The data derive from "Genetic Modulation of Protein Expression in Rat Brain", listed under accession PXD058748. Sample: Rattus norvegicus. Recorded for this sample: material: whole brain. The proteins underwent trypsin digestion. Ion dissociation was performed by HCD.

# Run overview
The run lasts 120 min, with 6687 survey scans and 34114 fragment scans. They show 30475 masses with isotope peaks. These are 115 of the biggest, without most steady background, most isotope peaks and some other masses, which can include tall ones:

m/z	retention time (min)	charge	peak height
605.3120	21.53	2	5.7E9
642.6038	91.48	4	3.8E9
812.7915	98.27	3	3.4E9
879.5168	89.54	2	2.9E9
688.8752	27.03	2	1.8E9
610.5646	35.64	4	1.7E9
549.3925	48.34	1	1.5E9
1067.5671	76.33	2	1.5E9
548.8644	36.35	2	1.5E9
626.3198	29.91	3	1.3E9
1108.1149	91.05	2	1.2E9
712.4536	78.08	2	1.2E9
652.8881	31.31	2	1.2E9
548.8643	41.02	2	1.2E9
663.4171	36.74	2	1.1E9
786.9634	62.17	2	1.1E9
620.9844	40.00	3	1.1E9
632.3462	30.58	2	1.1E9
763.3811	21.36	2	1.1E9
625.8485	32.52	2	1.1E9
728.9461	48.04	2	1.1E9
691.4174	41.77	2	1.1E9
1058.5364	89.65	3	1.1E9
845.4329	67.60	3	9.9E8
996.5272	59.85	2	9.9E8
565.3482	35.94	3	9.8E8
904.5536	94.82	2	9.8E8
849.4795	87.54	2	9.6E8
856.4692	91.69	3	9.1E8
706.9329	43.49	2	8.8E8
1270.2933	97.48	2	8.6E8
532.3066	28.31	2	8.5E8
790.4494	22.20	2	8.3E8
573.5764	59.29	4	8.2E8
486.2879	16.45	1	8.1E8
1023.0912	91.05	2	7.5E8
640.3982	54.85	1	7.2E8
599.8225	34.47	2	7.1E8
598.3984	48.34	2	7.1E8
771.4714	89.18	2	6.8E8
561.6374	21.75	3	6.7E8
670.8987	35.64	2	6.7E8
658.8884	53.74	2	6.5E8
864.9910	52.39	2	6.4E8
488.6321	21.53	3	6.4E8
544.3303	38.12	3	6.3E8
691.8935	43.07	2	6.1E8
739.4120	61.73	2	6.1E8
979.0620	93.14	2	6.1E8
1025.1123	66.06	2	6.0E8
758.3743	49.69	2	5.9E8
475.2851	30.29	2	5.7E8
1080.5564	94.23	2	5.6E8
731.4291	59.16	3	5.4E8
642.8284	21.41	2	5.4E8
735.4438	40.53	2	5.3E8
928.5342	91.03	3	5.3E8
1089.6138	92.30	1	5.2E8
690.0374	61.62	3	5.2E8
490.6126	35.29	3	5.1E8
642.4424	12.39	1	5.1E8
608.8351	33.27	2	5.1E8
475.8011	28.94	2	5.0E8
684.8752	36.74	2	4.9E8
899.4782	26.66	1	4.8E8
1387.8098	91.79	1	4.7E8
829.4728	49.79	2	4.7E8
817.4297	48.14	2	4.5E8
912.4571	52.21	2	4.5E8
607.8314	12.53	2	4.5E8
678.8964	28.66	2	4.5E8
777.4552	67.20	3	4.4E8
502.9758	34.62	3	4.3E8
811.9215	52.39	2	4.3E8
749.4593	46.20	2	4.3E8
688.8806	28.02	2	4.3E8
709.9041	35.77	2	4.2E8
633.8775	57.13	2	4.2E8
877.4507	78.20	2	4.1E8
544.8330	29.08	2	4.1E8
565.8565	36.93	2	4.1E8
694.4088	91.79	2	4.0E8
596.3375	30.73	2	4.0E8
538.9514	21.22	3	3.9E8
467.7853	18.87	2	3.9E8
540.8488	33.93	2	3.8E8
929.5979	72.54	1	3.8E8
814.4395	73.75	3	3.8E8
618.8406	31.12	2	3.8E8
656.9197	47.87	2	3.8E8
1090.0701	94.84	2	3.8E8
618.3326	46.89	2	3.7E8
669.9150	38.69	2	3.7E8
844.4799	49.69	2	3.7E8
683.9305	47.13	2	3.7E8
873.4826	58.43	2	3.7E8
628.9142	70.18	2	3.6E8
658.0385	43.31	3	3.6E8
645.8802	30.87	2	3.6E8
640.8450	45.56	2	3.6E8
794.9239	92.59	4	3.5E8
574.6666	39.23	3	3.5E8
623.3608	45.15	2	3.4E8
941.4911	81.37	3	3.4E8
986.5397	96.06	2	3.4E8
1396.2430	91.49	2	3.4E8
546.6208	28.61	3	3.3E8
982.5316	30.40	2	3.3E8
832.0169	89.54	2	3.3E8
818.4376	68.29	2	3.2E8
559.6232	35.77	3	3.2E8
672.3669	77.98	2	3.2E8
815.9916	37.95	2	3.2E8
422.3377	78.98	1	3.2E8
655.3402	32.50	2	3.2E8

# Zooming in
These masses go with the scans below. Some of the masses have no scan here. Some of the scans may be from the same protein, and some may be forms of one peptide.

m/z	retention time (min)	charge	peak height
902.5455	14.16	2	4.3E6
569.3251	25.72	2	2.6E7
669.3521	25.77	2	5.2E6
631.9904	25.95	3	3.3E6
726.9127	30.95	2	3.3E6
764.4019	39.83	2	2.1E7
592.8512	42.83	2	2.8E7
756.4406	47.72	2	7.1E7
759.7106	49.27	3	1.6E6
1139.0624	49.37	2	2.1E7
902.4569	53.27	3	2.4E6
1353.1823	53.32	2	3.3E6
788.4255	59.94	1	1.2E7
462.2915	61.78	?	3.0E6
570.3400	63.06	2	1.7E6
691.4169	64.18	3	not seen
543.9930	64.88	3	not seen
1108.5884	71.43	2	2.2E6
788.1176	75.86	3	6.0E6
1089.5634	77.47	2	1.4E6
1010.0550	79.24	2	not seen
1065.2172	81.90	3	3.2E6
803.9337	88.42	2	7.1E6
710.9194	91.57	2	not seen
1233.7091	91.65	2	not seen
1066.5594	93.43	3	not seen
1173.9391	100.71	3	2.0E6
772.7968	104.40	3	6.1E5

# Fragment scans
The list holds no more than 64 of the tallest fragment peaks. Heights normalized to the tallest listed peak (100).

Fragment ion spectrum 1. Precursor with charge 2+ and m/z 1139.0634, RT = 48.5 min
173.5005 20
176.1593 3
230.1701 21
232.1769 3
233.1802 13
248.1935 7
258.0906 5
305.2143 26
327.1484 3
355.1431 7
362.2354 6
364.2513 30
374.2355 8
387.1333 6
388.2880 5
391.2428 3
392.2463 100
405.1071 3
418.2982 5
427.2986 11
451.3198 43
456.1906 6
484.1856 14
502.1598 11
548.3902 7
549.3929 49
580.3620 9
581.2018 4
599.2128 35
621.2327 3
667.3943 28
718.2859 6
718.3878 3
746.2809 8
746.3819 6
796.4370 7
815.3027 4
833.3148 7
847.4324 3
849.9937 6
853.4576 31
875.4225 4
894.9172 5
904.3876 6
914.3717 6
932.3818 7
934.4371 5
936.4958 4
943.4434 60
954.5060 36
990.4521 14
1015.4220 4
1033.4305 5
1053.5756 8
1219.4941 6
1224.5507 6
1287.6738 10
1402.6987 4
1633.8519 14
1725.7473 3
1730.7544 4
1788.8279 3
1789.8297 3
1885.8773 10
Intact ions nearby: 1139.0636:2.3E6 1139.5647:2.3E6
ID: (tmtpro)-SPPC(cam)EDFSVTGESEK(tmtpro)
Probability: 0.99
Labelled peaks: {"258.0906": "PC(cam) internal", "305.2143": "intact tag", "355.1431": "PPC(cam) internal", "364.2513": "a(1)+", "387.1333": "PC(cam)E internal", "392.2463": "b(1)+", "405.1071": "C(cam)ED internal", "451.3198": "y(1)+", "484.1856": "PPC(cam)E internal", "502.1598": "PC(cam)ED internal", "580.3620": "y(2)+", "599.2128": "PPC(cam)ED internal", "667.3943": "y(3)+", "718.3878": "a(4)+", "746.2809": "PPC(cam)EDF internal", "746.3819": "b(4)+", "796.4370": "y(4)+", "847.4324": "a(5)+", "853.4576": "y(5)+", "875.4225": "b(5)+", "894.9172": "y(13)++", "934.4371": "y(14)-H2O++", "936.4958": "y(6)-H2O+", "943.4434": "y(14)++", "954.5060": "y(6)+", "990.4521": "b(6)+", "1053.5756": "y(7)+", "1224.5507": "b(8)+", "1287.6738": "y(9)+", "1402.6987": "y(10)+", "1788.8279": "y(13)+", "1789.8297": "y(13)+ iso1", "1885.8773": "y(14)+"}

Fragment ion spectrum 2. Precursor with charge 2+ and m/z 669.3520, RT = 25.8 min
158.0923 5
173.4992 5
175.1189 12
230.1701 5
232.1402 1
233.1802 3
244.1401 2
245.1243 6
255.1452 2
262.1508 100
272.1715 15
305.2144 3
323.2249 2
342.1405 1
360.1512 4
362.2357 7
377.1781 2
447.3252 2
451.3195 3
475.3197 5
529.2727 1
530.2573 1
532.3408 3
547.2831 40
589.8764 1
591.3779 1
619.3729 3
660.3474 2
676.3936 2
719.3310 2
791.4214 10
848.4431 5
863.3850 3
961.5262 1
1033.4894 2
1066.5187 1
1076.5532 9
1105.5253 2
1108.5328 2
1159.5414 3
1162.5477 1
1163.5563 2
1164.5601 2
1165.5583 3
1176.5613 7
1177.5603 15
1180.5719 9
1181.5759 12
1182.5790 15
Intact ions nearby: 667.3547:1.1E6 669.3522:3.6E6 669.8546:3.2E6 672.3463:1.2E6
ID: (tmtpro)-GLGSGDGLDSR
Probability: 0.99
Labelled peaks: {"158.0923": "y(1)-NH3+", "175.1189": "y(1)+", "244.1401": "y(2)-H2O+", "245.1243": "y(2)-NH3+", "262.1508": "y(2)+", "305.2144": "intact tag", "360.1512": "y(3)-NH3+", "362.2357": "b(1)+", "377.1781": "y(3)+", "447.3252": "a(2)+", "475.3197": "b(2)+", "529.2727": "y(5)-H2O+", "530.2573": "y(5)-NH3+", "532.3408": "b(3)+", "547.2831": "y(5)+", "591.3779": "a(4)+", "619.3729": "b(4)+", "660.3474": "parent-H2O++", "676.3936": "b(5)+", "719.3310": "y(7)+", "791.4214": "b(6)+", "848.4431": "b(7)+", "863.3850": "y(9)+", "961.5262": "b(8)+", "1076.5532": "b(9)+"}

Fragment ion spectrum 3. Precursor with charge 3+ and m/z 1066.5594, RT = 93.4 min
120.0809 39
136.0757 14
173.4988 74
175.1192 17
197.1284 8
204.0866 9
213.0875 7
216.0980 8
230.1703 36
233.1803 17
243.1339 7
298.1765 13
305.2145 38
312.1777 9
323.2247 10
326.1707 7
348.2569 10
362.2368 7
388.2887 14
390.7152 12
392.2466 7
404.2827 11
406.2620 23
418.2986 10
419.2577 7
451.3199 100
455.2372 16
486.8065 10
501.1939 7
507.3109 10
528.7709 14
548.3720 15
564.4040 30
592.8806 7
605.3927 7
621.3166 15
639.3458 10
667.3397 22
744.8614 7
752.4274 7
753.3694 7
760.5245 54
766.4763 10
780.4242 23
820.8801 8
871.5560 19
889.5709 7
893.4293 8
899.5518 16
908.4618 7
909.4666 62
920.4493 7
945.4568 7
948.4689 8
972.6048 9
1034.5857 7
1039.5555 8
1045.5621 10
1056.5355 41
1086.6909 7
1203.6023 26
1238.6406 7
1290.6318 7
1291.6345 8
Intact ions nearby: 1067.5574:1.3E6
ID: (tmtpro)-TTC(cam)LEFFSNTTDVEVLM(ox)EPVLK(tmtpro)
Probability: 0.99
Labelled peaks: {"120.0809": "immonium F", "197.1284": "PV internal", "216.0980": "NT internal", "243.1339": "LE internal", "305.2145": "intact tag", "326.1707": "EPV internal", "406.2620": "b(1)+", "451.3199": "y(1)+", "507.3109": "b(2)+", "564.4040": "y(2)+", "639.3458": "a(3)+", "667.3397": "b(3)+", "752.4274": "a(4)+", "760.5245": "y(4)+", "780.4242": "b(4)+", "871.5560": "y(5)-H2O+", "889.5709": "y(5)+", "909.4666": "b(5)+", "972.6048": "y(6)-CH4SO+", "1056.5355": "b(6)+", "1203.6023": "b(7)+", "1290.6318": "b(8)+", "1291.6345": "b(8)+ iso1"}

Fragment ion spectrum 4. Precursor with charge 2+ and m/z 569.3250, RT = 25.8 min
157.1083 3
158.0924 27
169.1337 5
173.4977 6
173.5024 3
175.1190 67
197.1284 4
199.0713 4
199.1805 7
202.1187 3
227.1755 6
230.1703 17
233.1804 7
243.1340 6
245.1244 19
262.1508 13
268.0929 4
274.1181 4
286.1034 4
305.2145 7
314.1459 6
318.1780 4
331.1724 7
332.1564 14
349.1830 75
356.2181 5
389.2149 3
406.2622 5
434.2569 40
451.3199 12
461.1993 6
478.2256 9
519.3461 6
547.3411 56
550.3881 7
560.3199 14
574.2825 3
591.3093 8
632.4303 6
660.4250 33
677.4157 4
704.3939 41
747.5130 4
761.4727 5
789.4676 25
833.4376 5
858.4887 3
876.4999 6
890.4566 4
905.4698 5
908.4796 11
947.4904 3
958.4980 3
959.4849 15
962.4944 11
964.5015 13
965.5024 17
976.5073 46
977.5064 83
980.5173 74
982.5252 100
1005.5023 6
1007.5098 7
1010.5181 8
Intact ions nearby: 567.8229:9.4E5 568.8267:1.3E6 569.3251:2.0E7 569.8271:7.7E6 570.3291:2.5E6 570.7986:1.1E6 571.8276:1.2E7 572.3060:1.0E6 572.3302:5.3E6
ID: (tmtpro)-ELIESSR
Probability: 0.99
Labelled peaks: {"157.1083": "y(1)-H2O+", "158.0924": "y(1)-NH3+", "175.1190": "y(1)+", "199.1805": "LI-CO internal", "227.1755": "LI internal", "243.1340": "IE internal", "245.1244": "y(2)-NH3+", "262.1508": "y(2)+", "305.2145": "intact tag", "331.1724": "y(3)-H2O+", "332.1564": "y(3)-NH3+", "349.1830": "y(3)+", "356.2181": "LIE internal", "406.2622": "a(1)+", "434.2569": "b(1)+", "461.1993": "y(4)-NH3+", "478.2256": "y(4)+", "519.3461": "a(2)+", "547.3411": "b(2)+", "560.3199": "parent-H2O++", "574.2825": "y(5)-NH3+", "591.3093": "y(5)+", "632.4303": "a(3)+", "660.4250": "b(3)+", "704.3939": "y(6)+", "761.4727": "a(4)+", "789.4676": "b(4)+", "858.4887": "b(5)-H2O+", "876.4999": "b(5)+"}

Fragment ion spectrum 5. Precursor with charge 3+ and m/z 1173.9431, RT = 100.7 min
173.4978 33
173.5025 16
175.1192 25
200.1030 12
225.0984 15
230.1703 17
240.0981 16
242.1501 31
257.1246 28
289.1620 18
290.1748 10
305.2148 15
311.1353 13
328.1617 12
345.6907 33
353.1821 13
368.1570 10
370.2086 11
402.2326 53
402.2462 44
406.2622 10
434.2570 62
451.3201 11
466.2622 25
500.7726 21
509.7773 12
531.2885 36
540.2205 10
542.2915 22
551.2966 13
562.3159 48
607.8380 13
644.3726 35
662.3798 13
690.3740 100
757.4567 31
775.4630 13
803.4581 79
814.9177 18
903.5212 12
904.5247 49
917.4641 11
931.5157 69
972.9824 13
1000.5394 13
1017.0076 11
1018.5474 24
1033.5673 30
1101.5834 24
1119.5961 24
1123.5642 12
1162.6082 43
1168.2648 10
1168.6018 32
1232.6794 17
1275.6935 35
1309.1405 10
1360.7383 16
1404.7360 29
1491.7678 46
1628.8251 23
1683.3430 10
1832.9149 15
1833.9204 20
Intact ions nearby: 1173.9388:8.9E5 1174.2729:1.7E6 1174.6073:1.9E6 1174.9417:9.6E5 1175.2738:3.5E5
ID: (tmtpro)-EQQLQSTLQQAQGFHSEIEEFLLELNR
Probability: 0.99
Labelled peaks: {"175.1192": "y(1)+", "200.1030": "QA internal", "225.0984": "HS internal", "242.1501": "QL internal", "257.1246": "QQ internal", "289.1620": "y(2)+", "305.2148": "intact tag", "328.1617": "QQA internal", "370.2086": "QQL internal", "402.2462": "y(3)+", "406.2622": "a(1)+", "434.2570": "b(1)+", "531.2885": "y(4)+", "562.3159": "b(2)+", "644.3726": "y(5)+", "662.3798": "a(3)+", "690.3740": "b(3)+", "757.4567": "y(6)+", "775.4630": "a(4)+", "803.4581": "b(4)+", "814.9177": "y(13)++", "903.5212": "a(5)+", "904.5247": "y(7)+", "931.5157": "b(5)+", "1000.5394": "b(6)-H2O+", "1018.5474": "b(6)+", "1033.5673": "y(8)+", "1101.5834": "b(7)-H2O+", "1119.5961": "b(7)+", "1162.6082": "y(9)+", "1168.2648": "parent-NH3+++", "1168.6018": "parent-NH3+++ iso1", "1232.6794": "b(8)+", "1275.6935": "y(10)+", "1360.7383": "b(9)+", "1404.7360": "y(11)+", "1491.7678": "y(12)+", "1628.8251": "y(13)+", "1832.9149": "y(15)+", "1833.9204": "y(15)+ iso1"}

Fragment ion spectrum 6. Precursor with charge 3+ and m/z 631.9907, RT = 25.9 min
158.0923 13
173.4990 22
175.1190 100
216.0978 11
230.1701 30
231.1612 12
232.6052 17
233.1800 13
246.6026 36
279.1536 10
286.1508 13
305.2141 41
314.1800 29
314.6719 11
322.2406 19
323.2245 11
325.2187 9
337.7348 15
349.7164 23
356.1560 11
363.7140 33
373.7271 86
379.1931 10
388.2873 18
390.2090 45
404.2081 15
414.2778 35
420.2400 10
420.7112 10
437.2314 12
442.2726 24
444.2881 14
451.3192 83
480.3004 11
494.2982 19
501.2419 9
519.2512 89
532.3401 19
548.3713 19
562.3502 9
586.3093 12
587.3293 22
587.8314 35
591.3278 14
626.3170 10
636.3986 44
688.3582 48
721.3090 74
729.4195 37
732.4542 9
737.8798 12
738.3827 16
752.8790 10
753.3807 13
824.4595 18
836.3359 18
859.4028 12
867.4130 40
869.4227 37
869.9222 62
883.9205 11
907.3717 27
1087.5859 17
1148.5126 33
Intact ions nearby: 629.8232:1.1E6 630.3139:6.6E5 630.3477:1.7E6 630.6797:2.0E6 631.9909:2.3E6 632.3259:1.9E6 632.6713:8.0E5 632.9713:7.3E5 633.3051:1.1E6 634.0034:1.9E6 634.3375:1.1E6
ID: (tmtpro)-RLGDLQADSDESQR
Probability: 0.99
Labelled peaks: {"158.0923": "y(1)-NH3+", "175.1190": "y(1)+", "216.0978": "SQ internal", "231.1612": "b(1)++", "286.1508": "y(2)-NH3+", "305.2141": "intact tag", "373.7271": "b(4)++", "390.2090": "y(3)+", "494.2982": "b(6)++", "501.2419": "y(4)-H2O+", "519.2512": "y(4)+", "587.3293": "b(8)++", "626.3170": "parent-NH3+++", "688.3582": "b(10)++", "721.3090": "y(6)+", "729.4195": "b(4)-NH3+", "752.8790": "b(11)++", "753.3807": "b(11)++ iso1", "836.3359": "y(7)+", "907.3717": "y(8)+", "1148.5126": "y(10)+"}

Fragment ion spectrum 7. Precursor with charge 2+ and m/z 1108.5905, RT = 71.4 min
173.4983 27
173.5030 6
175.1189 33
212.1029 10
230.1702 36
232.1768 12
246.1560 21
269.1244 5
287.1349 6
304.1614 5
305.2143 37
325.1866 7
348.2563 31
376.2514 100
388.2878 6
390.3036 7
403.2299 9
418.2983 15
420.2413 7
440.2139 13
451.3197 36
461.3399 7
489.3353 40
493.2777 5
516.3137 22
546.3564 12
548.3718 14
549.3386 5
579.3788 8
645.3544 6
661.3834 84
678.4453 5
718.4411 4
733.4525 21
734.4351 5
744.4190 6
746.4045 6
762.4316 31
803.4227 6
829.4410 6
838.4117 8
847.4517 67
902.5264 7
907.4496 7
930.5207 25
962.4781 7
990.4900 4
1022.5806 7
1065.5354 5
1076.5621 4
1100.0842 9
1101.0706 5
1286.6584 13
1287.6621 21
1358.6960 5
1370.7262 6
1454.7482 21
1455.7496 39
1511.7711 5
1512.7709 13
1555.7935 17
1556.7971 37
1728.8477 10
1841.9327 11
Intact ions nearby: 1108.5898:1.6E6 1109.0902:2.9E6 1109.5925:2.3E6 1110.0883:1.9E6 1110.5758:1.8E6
ID: (tmtpro)-ALGDTPAPNIDTTELVER
Probability: 0.99
Labelled peaks: {"175.1189": "y(1)+", "212.1029": "PN internal", "287.1349": "y(2)-NH3+", "304.1614": "y(2)+", "305.2143": "intact tag", "325.1866": "PNI internal", "348.2563": "a(1)+", "376.2514": "b(1)+", "403.2299": "y(3)+", "440.2139": "PNID internal", "461.3399": "a(2)+", "489.3353": "b(2)+", "493.2777": "PAPNI internal", "516.3137": "y(4)+", "546.3564": "b(3)+", "645.3544": "y(5)+", "661.3834": "b(4)+", "734.4351": "a(5)+", "744.4190": "b(5)-H2O+", "746.4045": "y(6)+", "762.4316": "b(5)+", "829.4410": "y(7)-H2O+", "847.4517": "y(7)+", "902.5264": "a(7)+", "930.5207": "b(7)+", "962.4781": "y(8)+", "1100.0842": "parent-NH3++", "1286.6584": "y(11)+", "1454.7482": "y(13)+", "1555.7935": "y(14)+"}

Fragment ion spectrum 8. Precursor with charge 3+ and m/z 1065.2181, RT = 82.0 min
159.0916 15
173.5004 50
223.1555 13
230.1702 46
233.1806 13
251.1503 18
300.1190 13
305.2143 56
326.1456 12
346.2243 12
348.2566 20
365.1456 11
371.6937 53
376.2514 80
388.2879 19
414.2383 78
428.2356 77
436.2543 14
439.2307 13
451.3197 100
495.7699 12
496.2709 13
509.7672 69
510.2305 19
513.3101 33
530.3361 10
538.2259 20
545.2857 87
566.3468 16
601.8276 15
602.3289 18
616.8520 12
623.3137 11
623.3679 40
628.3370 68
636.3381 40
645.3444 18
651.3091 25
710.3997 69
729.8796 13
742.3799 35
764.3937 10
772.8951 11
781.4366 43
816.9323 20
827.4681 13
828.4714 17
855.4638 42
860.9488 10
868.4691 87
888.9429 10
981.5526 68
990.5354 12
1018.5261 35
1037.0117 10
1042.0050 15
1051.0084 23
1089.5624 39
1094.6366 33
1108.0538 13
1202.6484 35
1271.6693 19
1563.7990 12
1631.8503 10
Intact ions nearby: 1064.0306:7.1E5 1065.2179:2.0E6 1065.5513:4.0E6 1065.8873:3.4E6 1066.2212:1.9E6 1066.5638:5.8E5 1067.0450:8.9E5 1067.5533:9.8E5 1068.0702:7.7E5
ID: (tmtpro)-AHDGGIYAISWSPDSTHLLSASGDK(tmtpro)
Probability: 0.99
Labelled peaks: {"159.0916": "immonium W", "223.1555": "HL-CO internal", "251.1503": "HL internal", "300.1190": "SPD internal", "305.2143": "intact tag", "326.1456": "STH internal", "348.2566": "a(1)+", "371.6937": "b(5)++", "376.2514": "b(1)+", "428.2356": "b(6)++", "439.2307": "STHL internal", "451.3197": "y(1)+", "509.7672": "b(7)++", "513.3101": "b(2)+", "538.2259": "PDSTH internal", "545.2857": "b(8)++", "566.3468": "y(2)+", "601.8276": "b(9)++", "602.3289": "b(9)++ iso1", "623.3679": "y(3)+", "628.3370": "b(3)+", "636.3381": "b(10)-H2O++", "645.3444": "b(10)++", "651.3091": "PDSTHL internal", "710.3997": "y(4)+", "742.3799": "b(5)+", "772.8951": "b(12)-H2O++", "781.4366": "y(5)+", "827.4681": "a(6)+", "855.4638": "b(6)+", "868.4691": "y(6)+", "981.5526": "y(7)+", "990.5354": "a(7)+", "1018.5261": "b(7)+", "1089.5624": "b(8)+", "1094.6366": "y(8)+", "1202.6484": "b(9)+", "1271.6693": "b(10)-H2O+", "1631.8503": "y(13)+"}

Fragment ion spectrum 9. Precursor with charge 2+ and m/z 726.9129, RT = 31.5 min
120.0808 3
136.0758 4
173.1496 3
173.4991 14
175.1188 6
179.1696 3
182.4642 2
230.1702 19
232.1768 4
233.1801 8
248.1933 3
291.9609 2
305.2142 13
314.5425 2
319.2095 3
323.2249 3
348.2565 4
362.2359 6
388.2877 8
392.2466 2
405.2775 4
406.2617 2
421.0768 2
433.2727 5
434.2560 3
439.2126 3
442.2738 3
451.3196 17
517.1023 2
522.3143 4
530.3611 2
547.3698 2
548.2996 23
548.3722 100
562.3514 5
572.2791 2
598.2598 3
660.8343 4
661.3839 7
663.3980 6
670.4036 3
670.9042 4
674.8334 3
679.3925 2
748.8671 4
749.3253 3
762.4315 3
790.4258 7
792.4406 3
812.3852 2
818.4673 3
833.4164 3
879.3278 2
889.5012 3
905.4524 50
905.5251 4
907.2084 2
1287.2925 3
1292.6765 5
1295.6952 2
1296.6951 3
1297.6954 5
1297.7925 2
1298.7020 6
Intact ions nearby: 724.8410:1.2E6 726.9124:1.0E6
ID: (tmtpro)-GADLEDPK(tmtpro)
Probability: 0.99
Labelled peaks: {"305.2142": "intact tag", "362.2359": "b(1)+", "405.2775": "a(2)+", "433.2727": "b(2)+", "451.3196": "y(1)+", "530.3611": "y(2)-H2O+", "548.2996": "b(3)+", "548.3722": "y(2)+", "661.3839": "b(4)+", "663.3980": "y(3)+", "762.4315": "a(5)+", "790.4258": "b(5)+", "792.4406": "y(4)+", "905.4524": "b(6)+", "905.5251": "y(5)+"}

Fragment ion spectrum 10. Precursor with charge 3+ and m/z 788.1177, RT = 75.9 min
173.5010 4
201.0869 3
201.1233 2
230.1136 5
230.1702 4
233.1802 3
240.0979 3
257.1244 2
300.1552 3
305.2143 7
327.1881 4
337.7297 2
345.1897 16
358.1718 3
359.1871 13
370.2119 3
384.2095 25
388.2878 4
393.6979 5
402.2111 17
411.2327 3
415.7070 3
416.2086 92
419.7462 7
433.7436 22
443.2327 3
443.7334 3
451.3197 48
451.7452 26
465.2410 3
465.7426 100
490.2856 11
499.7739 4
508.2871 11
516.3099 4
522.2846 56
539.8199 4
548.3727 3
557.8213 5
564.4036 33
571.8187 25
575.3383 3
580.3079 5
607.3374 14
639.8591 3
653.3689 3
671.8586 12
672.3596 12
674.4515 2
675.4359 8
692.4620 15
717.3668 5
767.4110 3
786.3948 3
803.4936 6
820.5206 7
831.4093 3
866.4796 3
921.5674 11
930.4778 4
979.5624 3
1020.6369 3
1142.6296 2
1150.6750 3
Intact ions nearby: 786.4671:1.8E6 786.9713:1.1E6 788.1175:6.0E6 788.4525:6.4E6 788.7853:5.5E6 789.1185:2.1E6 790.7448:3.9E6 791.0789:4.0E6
ID: (tmtpro)-M(ox)QHNVLVAEVTQQLK(tmtpro)
Probability: 0.99
Labelled peaks: {"201.0869": "AE internal", "201.1233": "VT internal", "230.1136": "TQ internal", "257.1244": "QQ internal", "300.1552": "VAE internal", "305.2143": "intact tag", "358.1718": "TQQ internal", "359.1871": "b(3)++", "416.2086": "b(4)++", "451.3197": "y(1)+", "465.7426": "b(5)++", "516.3099": "b(2)-CH4SO+", "522.2846": "b(6)++", "564.4036": "y(2)+", "571.8187": "b(7)++", "575.3383": "y(7)++", "580.3079": "b(2)+", "607.3374": "b(8)++", "653.3689": "b(3)-CH4SO+", "671.8586": "b(9)++", "672.3596": "b(9)++ iso1", "674.4515": "y(3)-H2O+", "675.4359": "y(3)-NH3+", "692.4620": "y(3)+", "717.3668": "b(3)+", "767.4110": "b(4)-CH4SO+", "803.4936": "y(4)-NH3+", "820.5206": "y(4)+", "831.4093": "b(4)+", "866.4796": "b(5)-CH4SO+", "921.5674": "y(5)+", "930.4778": "b(5)+", "979.5624": "b(6)-CH4SO+", "1020.6369": "y(6)+", "1142.6296": "b(7)+"}

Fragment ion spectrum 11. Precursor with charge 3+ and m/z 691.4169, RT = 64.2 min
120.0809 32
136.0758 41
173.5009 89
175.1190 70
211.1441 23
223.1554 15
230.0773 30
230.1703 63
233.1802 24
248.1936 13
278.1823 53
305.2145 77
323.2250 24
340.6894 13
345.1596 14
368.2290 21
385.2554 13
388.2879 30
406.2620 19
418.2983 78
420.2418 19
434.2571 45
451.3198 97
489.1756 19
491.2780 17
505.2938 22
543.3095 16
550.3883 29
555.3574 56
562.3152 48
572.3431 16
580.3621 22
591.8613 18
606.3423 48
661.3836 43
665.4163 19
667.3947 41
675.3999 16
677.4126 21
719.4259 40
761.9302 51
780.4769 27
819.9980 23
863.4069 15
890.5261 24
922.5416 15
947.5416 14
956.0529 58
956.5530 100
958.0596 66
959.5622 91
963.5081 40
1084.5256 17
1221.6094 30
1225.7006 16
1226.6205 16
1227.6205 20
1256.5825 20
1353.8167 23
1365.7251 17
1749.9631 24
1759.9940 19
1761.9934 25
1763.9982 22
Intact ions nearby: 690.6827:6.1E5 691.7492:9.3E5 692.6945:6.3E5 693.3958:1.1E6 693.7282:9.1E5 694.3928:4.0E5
ID: (tmtpro)-EATLPLPRPQDVK(tmtpro)
Probability: 0.99
Labelled peaks: {"305.2145": "intact tag", "406.2620": "a(1)+", "434.2571": "b(1)+", "451.3198": "y(1)+", "505.2938": "b(2)+", "550.3883": "y(2)+", "572.3431": "y(7)++", "591.8613": "b(8)++", "606.3423": "b(3)+", "665.4163": "y(3)+", "677.4126": "y(9)++", "719.4259": "b(4)+", "761.9302": "b(11)++", "819.9980": "y(12)++", "890.5261": "y(5)+", "1353.8167": "y(9)+"}

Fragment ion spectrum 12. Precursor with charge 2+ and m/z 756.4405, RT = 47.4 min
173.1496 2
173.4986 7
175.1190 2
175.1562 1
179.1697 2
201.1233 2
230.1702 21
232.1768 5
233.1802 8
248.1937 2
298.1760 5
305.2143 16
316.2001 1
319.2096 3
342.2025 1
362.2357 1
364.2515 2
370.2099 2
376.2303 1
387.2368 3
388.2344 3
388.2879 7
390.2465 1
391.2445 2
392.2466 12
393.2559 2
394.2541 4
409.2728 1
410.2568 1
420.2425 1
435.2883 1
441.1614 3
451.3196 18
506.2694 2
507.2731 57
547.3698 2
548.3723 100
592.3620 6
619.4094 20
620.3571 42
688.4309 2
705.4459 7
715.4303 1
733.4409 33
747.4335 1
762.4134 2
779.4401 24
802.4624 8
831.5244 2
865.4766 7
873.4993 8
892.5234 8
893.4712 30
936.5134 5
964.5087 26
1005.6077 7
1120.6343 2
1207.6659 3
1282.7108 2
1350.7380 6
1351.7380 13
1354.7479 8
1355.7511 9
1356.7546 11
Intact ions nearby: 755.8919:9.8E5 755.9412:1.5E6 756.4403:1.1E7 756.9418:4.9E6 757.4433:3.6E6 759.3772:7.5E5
ID: (tmtpro)-SDLIC(cam)APK(tmtpro)
Probability: 0.99
Labelled peaks: {"305.2143": "intact tag", "342.2025": "DLI internal", "364.2515": "a(1)+", "392.2466": "b(1)+", "451.3196": "y(1)+", "507.2731": "b(2)+", "548.3723": "y(2)+", "592.3620": "a(3)+", "619.4094": "y(3)+", "620.3571": "b(3)+", "705.4459": "a(4)+", "715.4303": "b(4)-H2O+", "733.4409": "b(4)+", "747.4335": "parent-H2O++", "762.4134": "y(4)-NH3+", "779.4401": "y(4)+", "865.4766": "a(5)+", "892.5234": "y(5)+", "893.4712": "b(5)+", "936.5134": "a(6)+", "964.5087": "b(6)+", "1005.6077": "y(6)+", "1120.6343": "y(7)+"}

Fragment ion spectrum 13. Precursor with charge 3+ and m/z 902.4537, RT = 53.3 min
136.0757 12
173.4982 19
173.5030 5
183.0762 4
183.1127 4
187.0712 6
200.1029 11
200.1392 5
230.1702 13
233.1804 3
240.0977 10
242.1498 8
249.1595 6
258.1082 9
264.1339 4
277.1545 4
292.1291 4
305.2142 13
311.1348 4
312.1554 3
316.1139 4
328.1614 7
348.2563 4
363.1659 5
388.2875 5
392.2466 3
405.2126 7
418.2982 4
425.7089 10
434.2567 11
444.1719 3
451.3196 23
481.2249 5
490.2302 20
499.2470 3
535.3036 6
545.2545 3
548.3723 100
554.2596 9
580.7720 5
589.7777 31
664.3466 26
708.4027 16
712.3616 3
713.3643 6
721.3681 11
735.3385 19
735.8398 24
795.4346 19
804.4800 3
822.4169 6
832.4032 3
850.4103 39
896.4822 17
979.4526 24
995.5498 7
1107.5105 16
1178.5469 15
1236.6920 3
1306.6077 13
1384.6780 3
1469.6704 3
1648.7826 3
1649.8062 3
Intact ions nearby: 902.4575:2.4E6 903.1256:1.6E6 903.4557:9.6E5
ID: (tmtpro)-ETEGEEQAQYLQVTSC(cam)PK(tmtpro)
Probability: 0.99
Labelled peaks: {"136.0757": "immonium Y", "187.0712": "EG internal", "200.1029": "QA internal", "240.0977": "EQ-H2O internal", "242.1498": "LQ internal", "249.1595": "YL-CO internal", "258.1082": "EQ internal", "264.1339": "QY-CO internal", "277.1545": "YL internal", "292.1291": "QY internal", "305.2142": "intact tag", "316.1139": "EGE internal", "328.1614": "QAQ internal", "363.1659": "AQY internal", "405.2126": "QYL internal", "434.2567": "b(1)+", "444.1719": "GEEQ internal", "451.3196": "y(1)+", "535.3036": "b(2)+", "548.3723": "y(2)+", "664.3466": "b(3)+", "708.4027": "y(3)+", "721.3681": "b(4)+", "795.4346": "y(4)+", "822.4169": "a(5)+", "832.4032": "b(5)-H2O+", "850.4103": "b(5)+", "896.4822": "y(5)+", "979.4526": "b(6)+", "995.5498": "y(6)+", "1107.5105": "b(7)+", "1178.5469": "b(8)+", "1236.6920": "y(8)+", "1306.6077": "b(9)+", "1469.6704": "b(10)+"}

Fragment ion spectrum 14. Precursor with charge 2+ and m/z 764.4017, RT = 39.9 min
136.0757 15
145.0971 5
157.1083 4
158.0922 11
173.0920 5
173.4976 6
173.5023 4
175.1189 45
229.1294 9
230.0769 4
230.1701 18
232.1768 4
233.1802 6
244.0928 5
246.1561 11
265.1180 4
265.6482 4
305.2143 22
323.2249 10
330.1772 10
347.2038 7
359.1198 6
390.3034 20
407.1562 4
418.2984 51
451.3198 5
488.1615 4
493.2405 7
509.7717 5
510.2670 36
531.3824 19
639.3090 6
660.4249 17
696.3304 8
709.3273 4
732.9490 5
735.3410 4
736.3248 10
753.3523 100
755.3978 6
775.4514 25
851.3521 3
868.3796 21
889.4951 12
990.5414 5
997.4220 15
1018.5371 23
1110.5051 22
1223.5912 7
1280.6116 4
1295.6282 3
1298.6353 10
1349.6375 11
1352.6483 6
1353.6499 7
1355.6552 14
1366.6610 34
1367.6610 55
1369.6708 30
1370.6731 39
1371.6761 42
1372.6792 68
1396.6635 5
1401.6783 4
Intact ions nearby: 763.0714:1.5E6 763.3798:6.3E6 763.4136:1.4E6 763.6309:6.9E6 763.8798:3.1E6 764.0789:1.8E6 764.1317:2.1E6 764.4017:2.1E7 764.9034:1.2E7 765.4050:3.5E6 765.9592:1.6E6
ID: (tmtpro)-LIEDNEYTAR
Probability: 0.80
Other candidates: (tmtpro)-IIEDNEYTAR (prob. 0.20)
Labelled peaks (top candidate): {"136.0757": "immonium Y", "145.0971": "TA-CO internal", "157.1083": "y(1)-H2O+", "158.0922": "y(1)-NH3+", "173.0920": "TA internal", "175.1189": "y(1)+", "229.1294": "y(2)-NH3+", "230.0769": "DN internal", "244.0928": "NE internal", "246.1561": "y(2)+", "265.1180": "YT internal", "305.2143": "intact tag", "330.1772": "y(3)-NH3+", "347.2038": "y(3)+", "359.1198": "EDN internal", "390.3034": "a(1)+", "407.1562": "NEY internal", "418.2984": "b(1)+", "488.1615": "EDNE internal", "493.2405": "y(4)-NH3+", "510.2670": "y(4)+", "531.3824": "b(2)+", "639.3090": "y(5)+", "660.4249": "b(3)+", "735.3410": "y(6)-H2O+", "736.3248": "y(6)-NH3+", "753.3523": "y(6)+", "755.3978": "parent-H2O++", "775.4514": "b(4)+", "851.3521": "y(7)-NH3+", "868.3796": "y(7)+", "889.4951": "b(5)+", "990.5414": "a(6)+", "997.4220": "y(8)+", "1018.5371": "b(6)+", "1110.5051": "y(9)+"}

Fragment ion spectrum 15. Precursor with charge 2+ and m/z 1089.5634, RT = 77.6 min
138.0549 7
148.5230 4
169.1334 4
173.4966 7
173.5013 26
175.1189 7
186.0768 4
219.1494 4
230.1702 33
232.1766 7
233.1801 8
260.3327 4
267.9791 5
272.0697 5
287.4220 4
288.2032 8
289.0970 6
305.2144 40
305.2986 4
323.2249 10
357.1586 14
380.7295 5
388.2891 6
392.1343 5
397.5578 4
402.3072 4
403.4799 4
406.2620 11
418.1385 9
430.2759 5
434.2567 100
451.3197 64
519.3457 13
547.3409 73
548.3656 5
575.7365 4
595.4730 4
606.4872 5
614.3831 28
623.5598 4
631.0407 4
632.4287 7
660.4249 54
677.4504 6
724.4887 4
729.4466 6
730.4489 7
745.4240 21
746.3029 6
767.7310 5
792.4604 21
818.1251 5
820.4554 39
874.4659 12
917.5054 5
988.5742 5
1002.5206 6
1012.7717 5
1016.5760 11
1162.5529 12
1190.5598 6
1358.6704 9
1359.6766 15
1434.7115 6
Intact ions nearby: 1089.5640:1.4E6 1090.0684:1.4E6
ID: (tmtpro)-ELLC(cam)PVC(cam)QEMYK(tmtpro)
Probability: 0.99
Labelled peaks: {"289.0970": "C(cam)Q internal", "305.2144": "intact tag", "357.1586": "C(cam)PV internal", "406.2620": "a(1)+", "418.1385": "C(cam)QE internal", "434.2567": "b(1)+", "451.3197": "y(1)+", "519.3457": "a(2)+", "547.3409": "b(2)+", "614.3831": "y(2)+", "632.4287": "a(3)+", "660.4249": "b(3)+", "745.4240": "y(3)+", "792.4604": "a(4)+", "820.4554": "b(4)+", "874.4659": "y(4)+", "917.5054": "b(5)+", "1002.5206": "y(5)+", "1016.5760": "b(6)+", "1162.5529": "y(6)+", "1358.6704": "y(8)+", "1359.6766": "y(8)+ iso1"}

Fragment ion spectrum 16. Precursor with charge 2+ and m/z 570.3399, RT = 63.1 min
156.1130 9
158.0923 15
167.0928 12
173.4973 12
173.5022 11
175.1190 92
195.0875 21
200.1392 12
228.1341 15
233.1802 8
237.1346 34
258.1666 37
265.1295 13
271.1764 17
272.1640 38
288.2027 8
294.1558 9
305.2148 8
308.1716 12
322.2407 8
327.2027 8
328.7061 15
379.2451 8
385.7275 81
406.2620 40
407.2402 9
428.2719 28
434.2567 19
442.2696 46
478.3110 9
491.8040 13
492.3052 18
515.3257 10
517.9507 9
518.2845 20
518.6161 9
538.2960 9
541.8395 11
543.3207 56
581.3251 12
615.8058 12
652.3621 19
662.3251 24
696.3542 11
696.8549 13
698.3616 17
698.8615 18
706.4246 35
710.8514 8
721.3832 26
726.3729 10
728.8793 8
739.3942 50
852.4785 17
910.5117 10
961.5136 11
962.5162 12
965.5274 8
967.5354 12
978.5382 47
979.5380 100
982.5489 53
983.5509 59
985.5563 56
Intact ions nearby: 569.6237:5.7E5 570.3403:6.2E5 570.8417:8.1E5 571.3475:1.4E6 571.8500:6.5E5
ID: (tmtpro)-EFASLIR
Probability: 0.99
Labelled peaks: {"158.0923": "y(1)-NH3+", "175.1190": "y(1)+", "271.1764": "y(2)-NH3+", "288.2027": "y(2)+", "305.2148": "intact tag", "406.2620": "a(1)+", "434.2567": "b(1)+", "581.3251": "b(2)+", "652.3621": "b(3)+", "706.4246": "y(6)+", "721.3832": "b(4)-H2O+", "739.3942": "b(4)+", "852.4785": "b(5)+"}

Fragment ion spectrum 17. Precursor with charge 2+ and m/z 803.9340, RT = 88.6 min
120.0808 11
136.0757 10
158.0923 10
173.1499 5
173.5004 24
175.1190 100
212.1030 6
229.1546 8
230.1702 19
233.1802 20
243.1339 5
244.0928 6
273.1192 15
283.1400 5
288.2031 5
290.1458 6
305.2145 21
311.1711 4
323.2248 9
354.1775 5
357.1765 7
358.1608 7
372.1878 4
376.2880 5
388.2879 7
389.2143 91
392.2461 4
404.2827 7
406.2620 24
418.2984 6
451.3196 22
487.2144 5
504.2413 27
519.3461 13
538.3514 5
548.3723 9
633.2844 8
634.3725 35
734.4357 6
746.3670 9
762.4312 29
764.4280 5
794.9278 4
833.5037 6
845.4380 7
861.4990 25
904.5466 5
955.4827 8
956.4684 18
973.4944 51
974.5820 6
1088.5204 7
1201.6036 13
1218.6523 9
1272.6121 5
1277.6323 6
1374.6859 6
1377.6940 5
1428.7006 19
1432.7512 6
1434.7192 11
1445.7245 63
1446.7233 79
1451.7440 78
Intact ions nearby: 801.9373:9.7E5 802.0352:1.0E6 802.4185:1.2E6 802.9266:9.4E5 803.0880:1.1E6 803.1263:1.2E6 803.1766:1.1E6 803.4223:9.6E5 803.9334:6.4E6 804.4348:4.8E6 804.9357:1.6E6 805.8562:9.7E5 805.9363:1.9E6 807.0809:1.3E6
ID: (tmtpro)-TLDQVLEDVDR
Probability: 0.99
Labelled peaks: {"158.0923": "y(1)-NH3+", "175.1190": "y(1)+", "243.1339": "LE internal", "244.0928": "DQ internal", "273.1192": "y(2)-NH3+", "290.1458": "y(2)+", "305.2145": "intact tag", "357.1765": "LDQ internal", "358.1608": "LED internal", "372.1878": "y(3)-NH3+", "389.2143": "y(3)+", "406.2620": "b(1)+", "487.2144": "y(4)-NH3+", "504.2413": "y(4)+", "519.3461": "b(2)+", "633.2844": "y(5)+", "634.3725": "b(3)+", "734.4357": "a(4)+", "746.3670": "y(6)+", "762.4312": "b(4)+", "794.9278": "parent-H2O++", "833.5037": "a(5)+", "845.4380": "y(7)+", "861.4990": "b(5)+", "955.4827": "y(8)-H2O+", "956.4684": "y(8)-NH3+", "973.4944": "y(8)+", "974.5820": "b(6)+", "1088.5204": "y(9)+", "1201.6036": "y(10)+", "1218.6523": "b(8)+", "1432.7512": "b(10)+"}

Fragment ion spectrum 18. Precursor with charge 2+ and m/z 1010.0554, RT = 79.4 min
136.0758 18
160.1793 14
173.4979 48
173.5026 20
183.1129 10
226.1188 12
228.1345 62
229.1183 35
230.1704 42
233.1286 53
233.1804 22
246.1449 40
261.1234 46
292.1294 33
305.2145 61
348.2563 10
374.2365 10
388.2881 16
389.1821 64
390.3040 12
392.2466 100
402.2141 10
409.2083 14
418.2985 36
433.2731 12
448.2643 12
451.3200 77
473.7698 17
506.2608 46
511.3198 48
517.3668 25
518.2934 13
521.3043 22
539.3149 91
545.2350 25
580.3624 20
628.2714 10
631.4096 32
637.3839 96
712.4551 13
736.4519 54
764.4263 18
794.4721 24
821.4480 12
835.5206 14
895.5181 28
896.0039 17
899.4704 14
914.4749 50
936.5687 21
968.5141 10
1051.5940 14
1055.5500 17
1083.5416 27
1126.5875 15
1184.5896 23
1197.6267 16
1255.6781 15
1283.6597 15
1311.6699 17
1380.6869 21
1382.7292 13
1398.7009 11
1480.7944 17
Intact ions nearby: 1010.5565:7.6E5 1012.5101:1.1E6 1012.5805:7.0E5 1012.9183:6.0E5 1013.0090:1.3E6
ID: (tmtpro)-SFPQGFDTVVGEK(tmtpro)
Probability: 0.99
Labelled peaks: {"305.2145": "intact tag", "392.2466": "b(1)+", "451.3200": "y(1)+", "511.3198": "a(2)+", "521.3043": "b(2)-H2O+", "539.3149": "b(2)+", "545.2350": "PQGFD internal", "580.3624": "y(2)+", "637.3839": "y(3)+", "736.4519": "y(4)+", "764.4263": "b(4)+", "821.4480": "b(5)+", "835.5206": "y(5)+", "936.5687": "y(6)+", "968.5141": "b(6)+", "1051.5940": "y(7)+", "1055.5500": "a(7)+", "1083.5416": "b(7)+", "1184.5896": "b(8)+", "1255.6781": "y(9)+", "1283.6597": "b(9)+", "1382.7292": "b(10)+", "1480.7944": "y(11)+"}

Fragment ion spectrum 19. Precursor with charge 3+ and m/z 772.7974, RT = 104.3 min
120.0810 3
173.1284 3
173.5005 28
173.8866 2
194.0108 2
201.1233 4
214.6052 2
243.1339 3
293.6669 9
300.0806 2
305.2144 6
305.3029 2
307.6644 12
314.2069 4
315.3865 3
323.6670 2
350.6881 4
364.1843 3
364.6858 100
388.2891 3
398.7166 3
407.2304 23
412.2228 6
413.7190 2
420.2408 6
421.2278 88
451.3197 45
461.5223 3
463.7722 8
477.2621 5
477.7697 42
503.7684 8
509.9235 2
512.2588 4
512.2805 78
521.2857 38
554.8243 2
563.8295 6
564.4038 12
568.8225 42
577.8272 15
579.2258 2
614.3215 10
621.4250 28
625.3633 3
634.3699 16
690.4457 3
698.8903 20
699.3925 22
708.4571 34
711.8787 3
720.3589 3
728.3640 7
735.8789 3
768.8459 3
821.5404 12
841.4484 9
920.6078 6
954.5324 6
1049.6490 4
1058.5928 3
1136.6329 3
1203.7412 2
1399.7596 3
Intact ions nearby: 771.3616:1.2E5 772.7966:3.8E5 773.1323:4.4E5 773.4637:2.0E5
ID: (tmtpro)-DGHNLISLLEVLSGIK(tmtpro)
Probability: 0.99
Labelled peaks: {"173.1284": "IS-CO internal", "201.1233": "IS internal", "243.1339": "LE internal", "305.2144": "intact tag", "307.6644": "b(3)++", "314.2069": "LIS internal", "364.6858": "b(4)++", "412.2228": "b(5)-H2O++", "420.2408": "b(1)+", "421.2278": "b(5)++", "451.3197": "y(1)+", "477.2621": "b(2)+", "477.7697": "b(6)++", "512.2805": "b(7)-H2O++", "521.2857": "b(7)++", "564.4038": "y(2)+", "568.8225": "b(8)-H2O++", "577.8272": "b(8)++", "614.3215": "b(3)+", "621.4250": "y(3)+", "625.3633": "b(9)-H2O++", "634.3699": "b(9)++", "690.4457": "y(4)-H2O+", "698.8903": "b(10)++", "699.3925": "b(10)++ iso1", "708.4571": "y(4)+", "728.3640": "b(4)+", "821.5404": "y(5)+", "841.4484": "b(5)+", "920.6078": "y(6)+", "954.5324": "b(6)+", "1049.6490": "y(7)+", "1136.6329": "b(8)-H2O+"}

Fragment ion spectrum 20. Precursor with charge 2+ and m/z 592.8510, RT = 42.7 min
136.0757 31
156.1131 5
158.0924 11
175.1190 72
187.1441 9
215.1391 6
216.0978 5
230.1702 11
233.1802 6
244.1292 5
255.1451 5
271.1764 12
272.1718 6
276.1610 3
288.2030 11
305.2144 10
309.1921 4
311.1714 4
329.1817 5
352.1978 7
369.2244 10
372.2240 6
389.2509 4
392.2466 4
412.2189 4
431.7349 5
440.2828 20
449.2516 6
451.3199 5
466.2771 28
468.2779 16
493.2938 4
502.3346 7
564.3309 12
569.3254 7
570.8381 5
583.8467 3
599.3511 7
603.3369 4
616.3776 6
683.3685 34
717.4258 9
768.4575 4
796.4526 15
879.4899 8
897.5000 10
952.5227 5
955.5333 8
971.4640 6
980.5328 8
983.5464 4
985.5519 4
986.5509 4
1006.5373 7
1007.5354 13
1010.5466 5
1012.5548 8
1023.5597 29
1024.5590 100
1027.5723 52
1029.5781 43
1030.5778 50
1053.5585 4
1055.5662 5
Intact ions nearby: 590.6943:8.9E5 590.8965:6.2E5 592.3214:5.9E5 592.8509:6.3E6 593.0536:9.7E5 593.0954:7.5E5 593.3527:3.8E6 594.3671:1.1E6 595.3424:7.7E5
ID: (tmtpro)-YTNLTLR
Probability: 0.99
Labelled peaks: {"136.0757": "immonium Y", "158.0924": "y(1)-NH3+", "175.1190": "y(1)+", "271.1764": "y(2)-NH3+", "288.2030": "y(2)+", "305.2144": "intact tag", "311.1714": "TNL-H2O internal", "329.1817": "TNL internal", "372.2240": "y(3)-NH3+", "389.2509": "y(3)+", "440.2828": "a(1)+", "468.2779": "b(1)+", "502.3346": "y(4)+", "569.3254": "b(2)+", "583.8467": "parent-H2O++", "599.3511": "y(5)-NH3+", "616.3776": "y(5)+", "683.3685": "b(3)+", "717.4258": "y(6)+", "768.4575": "a(4)+", "796.4526": "b(4)+", "879.4899": "b(5)-H2O+", "897.5000": "b(5)+"}

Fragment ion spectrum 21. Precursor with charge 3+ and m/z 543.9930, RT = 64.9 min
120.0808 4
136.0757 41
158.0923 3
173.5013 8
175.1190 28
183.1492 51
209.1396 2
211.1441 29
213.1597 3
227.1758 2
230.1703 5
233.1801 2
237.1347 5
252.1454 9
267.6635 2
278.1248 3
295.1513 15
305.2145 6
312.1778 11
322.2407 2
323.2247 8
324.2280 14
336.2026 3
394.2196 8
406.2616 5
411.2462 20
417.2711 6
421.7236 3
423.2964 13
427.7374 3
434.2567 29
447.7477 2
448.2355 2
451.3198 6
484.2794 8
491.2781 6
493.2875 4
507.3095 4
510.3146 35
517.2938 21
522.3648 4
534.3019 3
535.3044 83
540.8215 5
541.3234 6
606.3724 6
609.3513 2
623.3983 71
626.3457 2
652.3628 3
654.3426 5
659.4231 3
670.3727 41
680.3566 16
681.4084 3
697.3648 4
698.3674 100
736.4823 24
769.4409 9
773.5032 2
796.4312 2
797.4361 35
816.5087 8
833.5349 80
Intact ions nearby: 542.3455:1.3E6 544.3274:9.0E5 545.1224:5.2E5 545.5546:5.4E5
ID: (tmtpro)-ETYVPIIVVHR
Probability: 0.99
Labelled peaks: {"136.0757": "immonium Y", "158.0923": "y(1)-NH3+", "175.1190": "y(1)+", "183.1492": "PI-CO internal", "209.1396": "VH-CO internal", "211.1441": "PI internal", "213.1597": "IV internal", "227.1758": "II internal", "237.1347": "VH internal", "295.1513": "y(2)-NH3+", "305.2145": "intact tag", "312.1778": "y(2)+", "324.2280": "PII internal", "336.2026": "VVH internal", "394.2196": "y(3)-NH3+", "406.2616": "a(1)+", "411.2462": "y(3)+", "417.2711": "y(7)++", "423.2964": "VPII internal", "434.2567": "b(1)+", "493.2875": "y(4)-NH3+", "507.3095": "a(2)+", "510.3146": "y(4)+", "517.2938": "b(2)-H2O+", "522.3648": "PIIVV internal", "535.3044": "b(2)+", "606.3724": "y(5)-NH3+", "623.3983": "y(5)+", "659.4231": "PIIVVH internal", "670.3727": "a(3)+", "680.3566": "b(3)-H2O+", "698.3674": "b(3)+", "736.4823": "y(6)+", "769.4409": "a(4)+", "797.4361": "b(4)+", "816.5087": "y(7)-NH3+", "833.5349": "y(7)+"}

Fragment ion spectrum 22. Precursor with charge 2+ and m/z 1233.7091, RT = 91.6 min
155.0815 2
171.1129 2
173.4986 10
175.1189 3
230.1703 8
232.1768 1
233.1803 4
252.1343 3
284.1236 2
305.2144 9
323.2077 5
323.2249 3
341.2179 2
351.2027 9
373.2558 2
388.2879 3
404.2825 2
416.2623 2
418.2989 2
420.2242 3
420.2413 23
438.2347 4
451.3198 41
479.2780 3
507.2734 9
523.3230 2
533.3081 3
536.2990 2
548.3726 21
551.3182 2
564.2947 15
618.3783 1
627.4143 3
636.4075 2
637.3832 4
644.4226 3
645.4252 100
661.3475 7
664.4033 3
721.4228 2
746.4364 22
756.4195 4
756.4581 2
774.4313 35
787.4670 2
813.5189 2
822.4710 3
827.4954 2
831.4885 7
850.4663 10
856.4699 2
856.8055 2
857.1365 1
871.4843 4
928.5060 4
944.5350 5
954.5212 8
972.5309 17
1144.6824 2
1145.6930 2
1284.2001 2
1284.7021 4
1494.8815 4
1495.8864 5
ID: (tmtpro)-DSGPLPTPPGVSLLGEPPK(tmtpro)
Probability: 0.99
Labelled peaks: {"155.0815": "GP internal", "171.1129": "LG internal", "252.1343": "PPG internal", "284.1236": "GEP internal", "305.2144": "intact tag", "351.2027": "PPGV internal", "420.2413": "b(1)+", "438.2347": "PPGVS internal", "451.3198": "y(1)+", "479.2780": "a(2)+", "507.2734": "b(2)+", "536.2990": "a(3)+", "548.3726": "y(2)+", "551.3182": "PPGVSL internal", "564.2947": "b(3)+", "627.4143": "y(3)-H2O+", "645.4252": "y(3)+", "661.3475": "b(4)+", "746.4364": "a(5)+", "756.4195": "b(5)-H2O+", "756.4581": "y(4)-H2O+", "774.4313": "b(5)+", "831.4885": "y(5)+", "871.4843": "b(6)+", "944.5350": "a(7)+", "954.5212": "b(7)-H2O+", "972.5309": "b(7)+", "1144.6824": "y(8)+", "1145.6930": "y(8)+ iso1", "1494.8815": "y(12)+", "1495.8864": "y(12)+ iso1"}

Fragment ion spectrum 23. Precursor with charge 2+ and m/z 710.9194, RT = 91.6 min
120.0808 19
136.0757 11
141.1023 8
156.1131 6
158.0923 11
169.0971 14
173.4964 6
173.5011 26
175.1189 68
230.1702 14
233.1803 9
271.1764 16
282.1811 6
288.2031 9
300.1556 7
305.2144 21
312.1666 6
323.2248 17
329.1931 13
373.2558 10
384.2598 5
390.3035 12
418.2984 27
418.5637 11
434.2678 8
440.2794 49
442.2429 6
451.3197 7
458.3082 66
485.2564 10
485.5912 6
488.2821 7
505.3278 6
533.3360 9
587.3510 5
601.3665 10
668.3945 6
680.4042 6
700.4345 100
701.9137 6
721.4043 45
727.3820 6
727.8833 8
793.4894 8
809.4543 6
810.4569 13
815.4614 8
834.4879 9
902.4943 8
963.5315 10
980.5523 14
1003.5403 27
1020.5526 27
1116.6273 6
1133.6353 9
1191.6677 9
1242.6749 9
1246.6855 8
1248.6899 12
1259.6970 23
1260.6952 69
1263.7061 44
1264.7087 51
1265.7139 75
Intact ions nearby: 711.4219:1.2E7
ID: (tmtpro)-LSTDLEGLLR
Probability: 0.99
Labelled peaks: {"158.0923": "y(1)-NH3+", "175.1189": "y(1)+", "271.1764": "y(2)-NH3+", "288.2031": "y(2)+", "300.1556": "LEG internal", "305.2144": "intact tag", "384.2598": "y(3)-NH3+", "390.3035": "a(1)+", "418.2984": "b(1)+", "458.3082": "y(4)+", "505.3278": "b(2)+", "587.3510": "y(5)+", "700.4345": "y(6)+", "701.9137": "parent-H2O++", "721.4043": "b(4)+", "815.4614": "y(7)+", "834.4879": "b(5)+", "963.5315": "b(6)+", "1003.5403": "y(9)+", "1020.5526": "b(7)+", "1133.6353": "b(8)+"}

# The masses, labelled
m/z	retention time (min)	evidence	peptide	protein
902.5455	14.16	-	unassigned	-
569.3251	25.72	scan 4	(tmtpro)-ELIESSR	Macf1
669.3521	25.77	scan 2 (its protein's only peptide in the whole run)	(tmtpro)-GLGSGDGLDSR	Rnf34 (rests on one peptide)
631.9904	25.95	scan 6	(tmtpro)-RLGDLQADSDESQR	Myo18a
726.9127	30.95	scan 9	(tmtpro)-GADLEDPK(tmtpro)	Kndc1
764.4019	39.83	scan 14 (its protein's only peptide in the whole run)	(tmtpro)-LIEDNEYTAR (I or L uncertain)	Yes1 (or a close relative) (rests on one peptide)
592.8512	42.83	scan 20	(tmtpro)-YTNLTLR	Wdr1
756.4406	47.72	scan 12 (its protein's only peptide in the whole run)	(tmtpro)-SDLIC(cam)APK(tmtpro)	Coro1c (rests on one peptide)
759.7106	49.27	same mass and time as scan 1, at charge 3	(tmtpro)-SPPC(cam)EDFSVTGESEK(tmtpro)	Map1a
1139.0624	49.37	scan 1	(tmtpro)-SPPC(cam)EDFSVTGESEK(tmtpro)	Map1a
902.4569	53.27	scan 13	(tmtpro)-ETEGEEQAQYLQVTSC(cam)PK(tmtpro)	Kcna2
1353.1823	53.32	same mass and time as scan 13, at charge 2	(tmtpro)-ETEGEEQAQYLQVTSC(cam)PK(tmtpro)	Kcna2
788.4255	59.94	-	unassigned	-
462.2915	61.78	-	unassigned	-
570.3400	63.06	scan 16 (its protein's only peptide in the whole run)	(tmtpro)-EFASLIR	Tmcc2 (rests on one peptide)
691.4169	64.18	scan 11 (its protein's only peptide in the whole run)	(tmtpro)-EATLPLPRPQDVK(tmtpro)	Col12a1 (rests on one peptide)
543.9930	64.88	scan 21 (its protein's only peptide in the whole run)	(tmtpro)-ETYVPIIVVHR	Ifnar2 (rests on one peptide)
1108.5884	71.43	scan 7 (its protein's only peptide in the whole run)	(tmtpro)-ALGDTPAPNIDTTELVER	Anpep (rests on one peptide)
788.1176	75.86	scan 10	(tmtpro)-M(ox)QHNVLVAEVTQQLK(tmtpro)	Cul3
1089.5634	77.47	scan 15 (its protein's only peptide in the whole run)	(tmtpro)-ELLC(cam)PVC(cam)QEMYK(tmtpro)	Trim46 (rests on one peptide)
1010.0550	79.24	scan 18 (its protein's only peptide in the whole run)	(tmtpro)-SFPQGFDTVVGEK(tmtpro)	Abcb10 (rests on one peptide)
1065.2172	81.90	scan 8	(tmtpro)-AHDGGIYAISWSPDSTHLLSASGDK(tmtpro)	Wdr1
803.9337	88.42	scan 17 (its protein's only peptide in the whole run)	(tmtpro)-TLDQVLEDVDR	Mtx2 (rests on one peptide)
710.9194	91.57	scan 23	(tmtpro)-LSTDLEGLLR	Kndc1
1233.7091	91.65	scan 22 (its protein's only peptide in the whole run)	(tmtpro)-DSGPLPTPPGVSLLGEPPK(tmtpro)	Raver1 (rests on one peptide)
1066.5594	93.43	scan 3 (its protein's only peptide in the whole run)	(tmtpro)-TTC(cam)LEFFSNTTDVEVLM(ox)EPVLK(tmtpro)	Tk2 (rests on one peptide)
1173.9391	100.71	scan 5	(tmtpro)-EQQLQSTLQQAQGFHSEIEEFLLELNR	Macf1
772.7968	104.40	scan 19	(tmtpro)-DGHNLISLLEVLSGIK(tmtpro)	Macf1

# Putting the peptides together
- Scans 4, 5 and 19: 3 peptides of Microtubule-actin cross-linking factor 1 (Macf1, D3ZHV2). These scans cover residues 108-123, 4366-4392 and 4769-4775 of its 5430 residues.
- Scans 8 and 20: 2 peptides of WD repeat-containing protein 1 (Wdr1, Q5RKI0). These scans cover residues 232-256 and 390-396 of its 606 residues.
- Scans 9 and 23: 2 peptides of Kinase non-catalytic C-lobe domain-containing protein 1 (Kndc1, D4A8Q2). These scans cover residues 146-155 and 1374-1381 of its 1742 residues.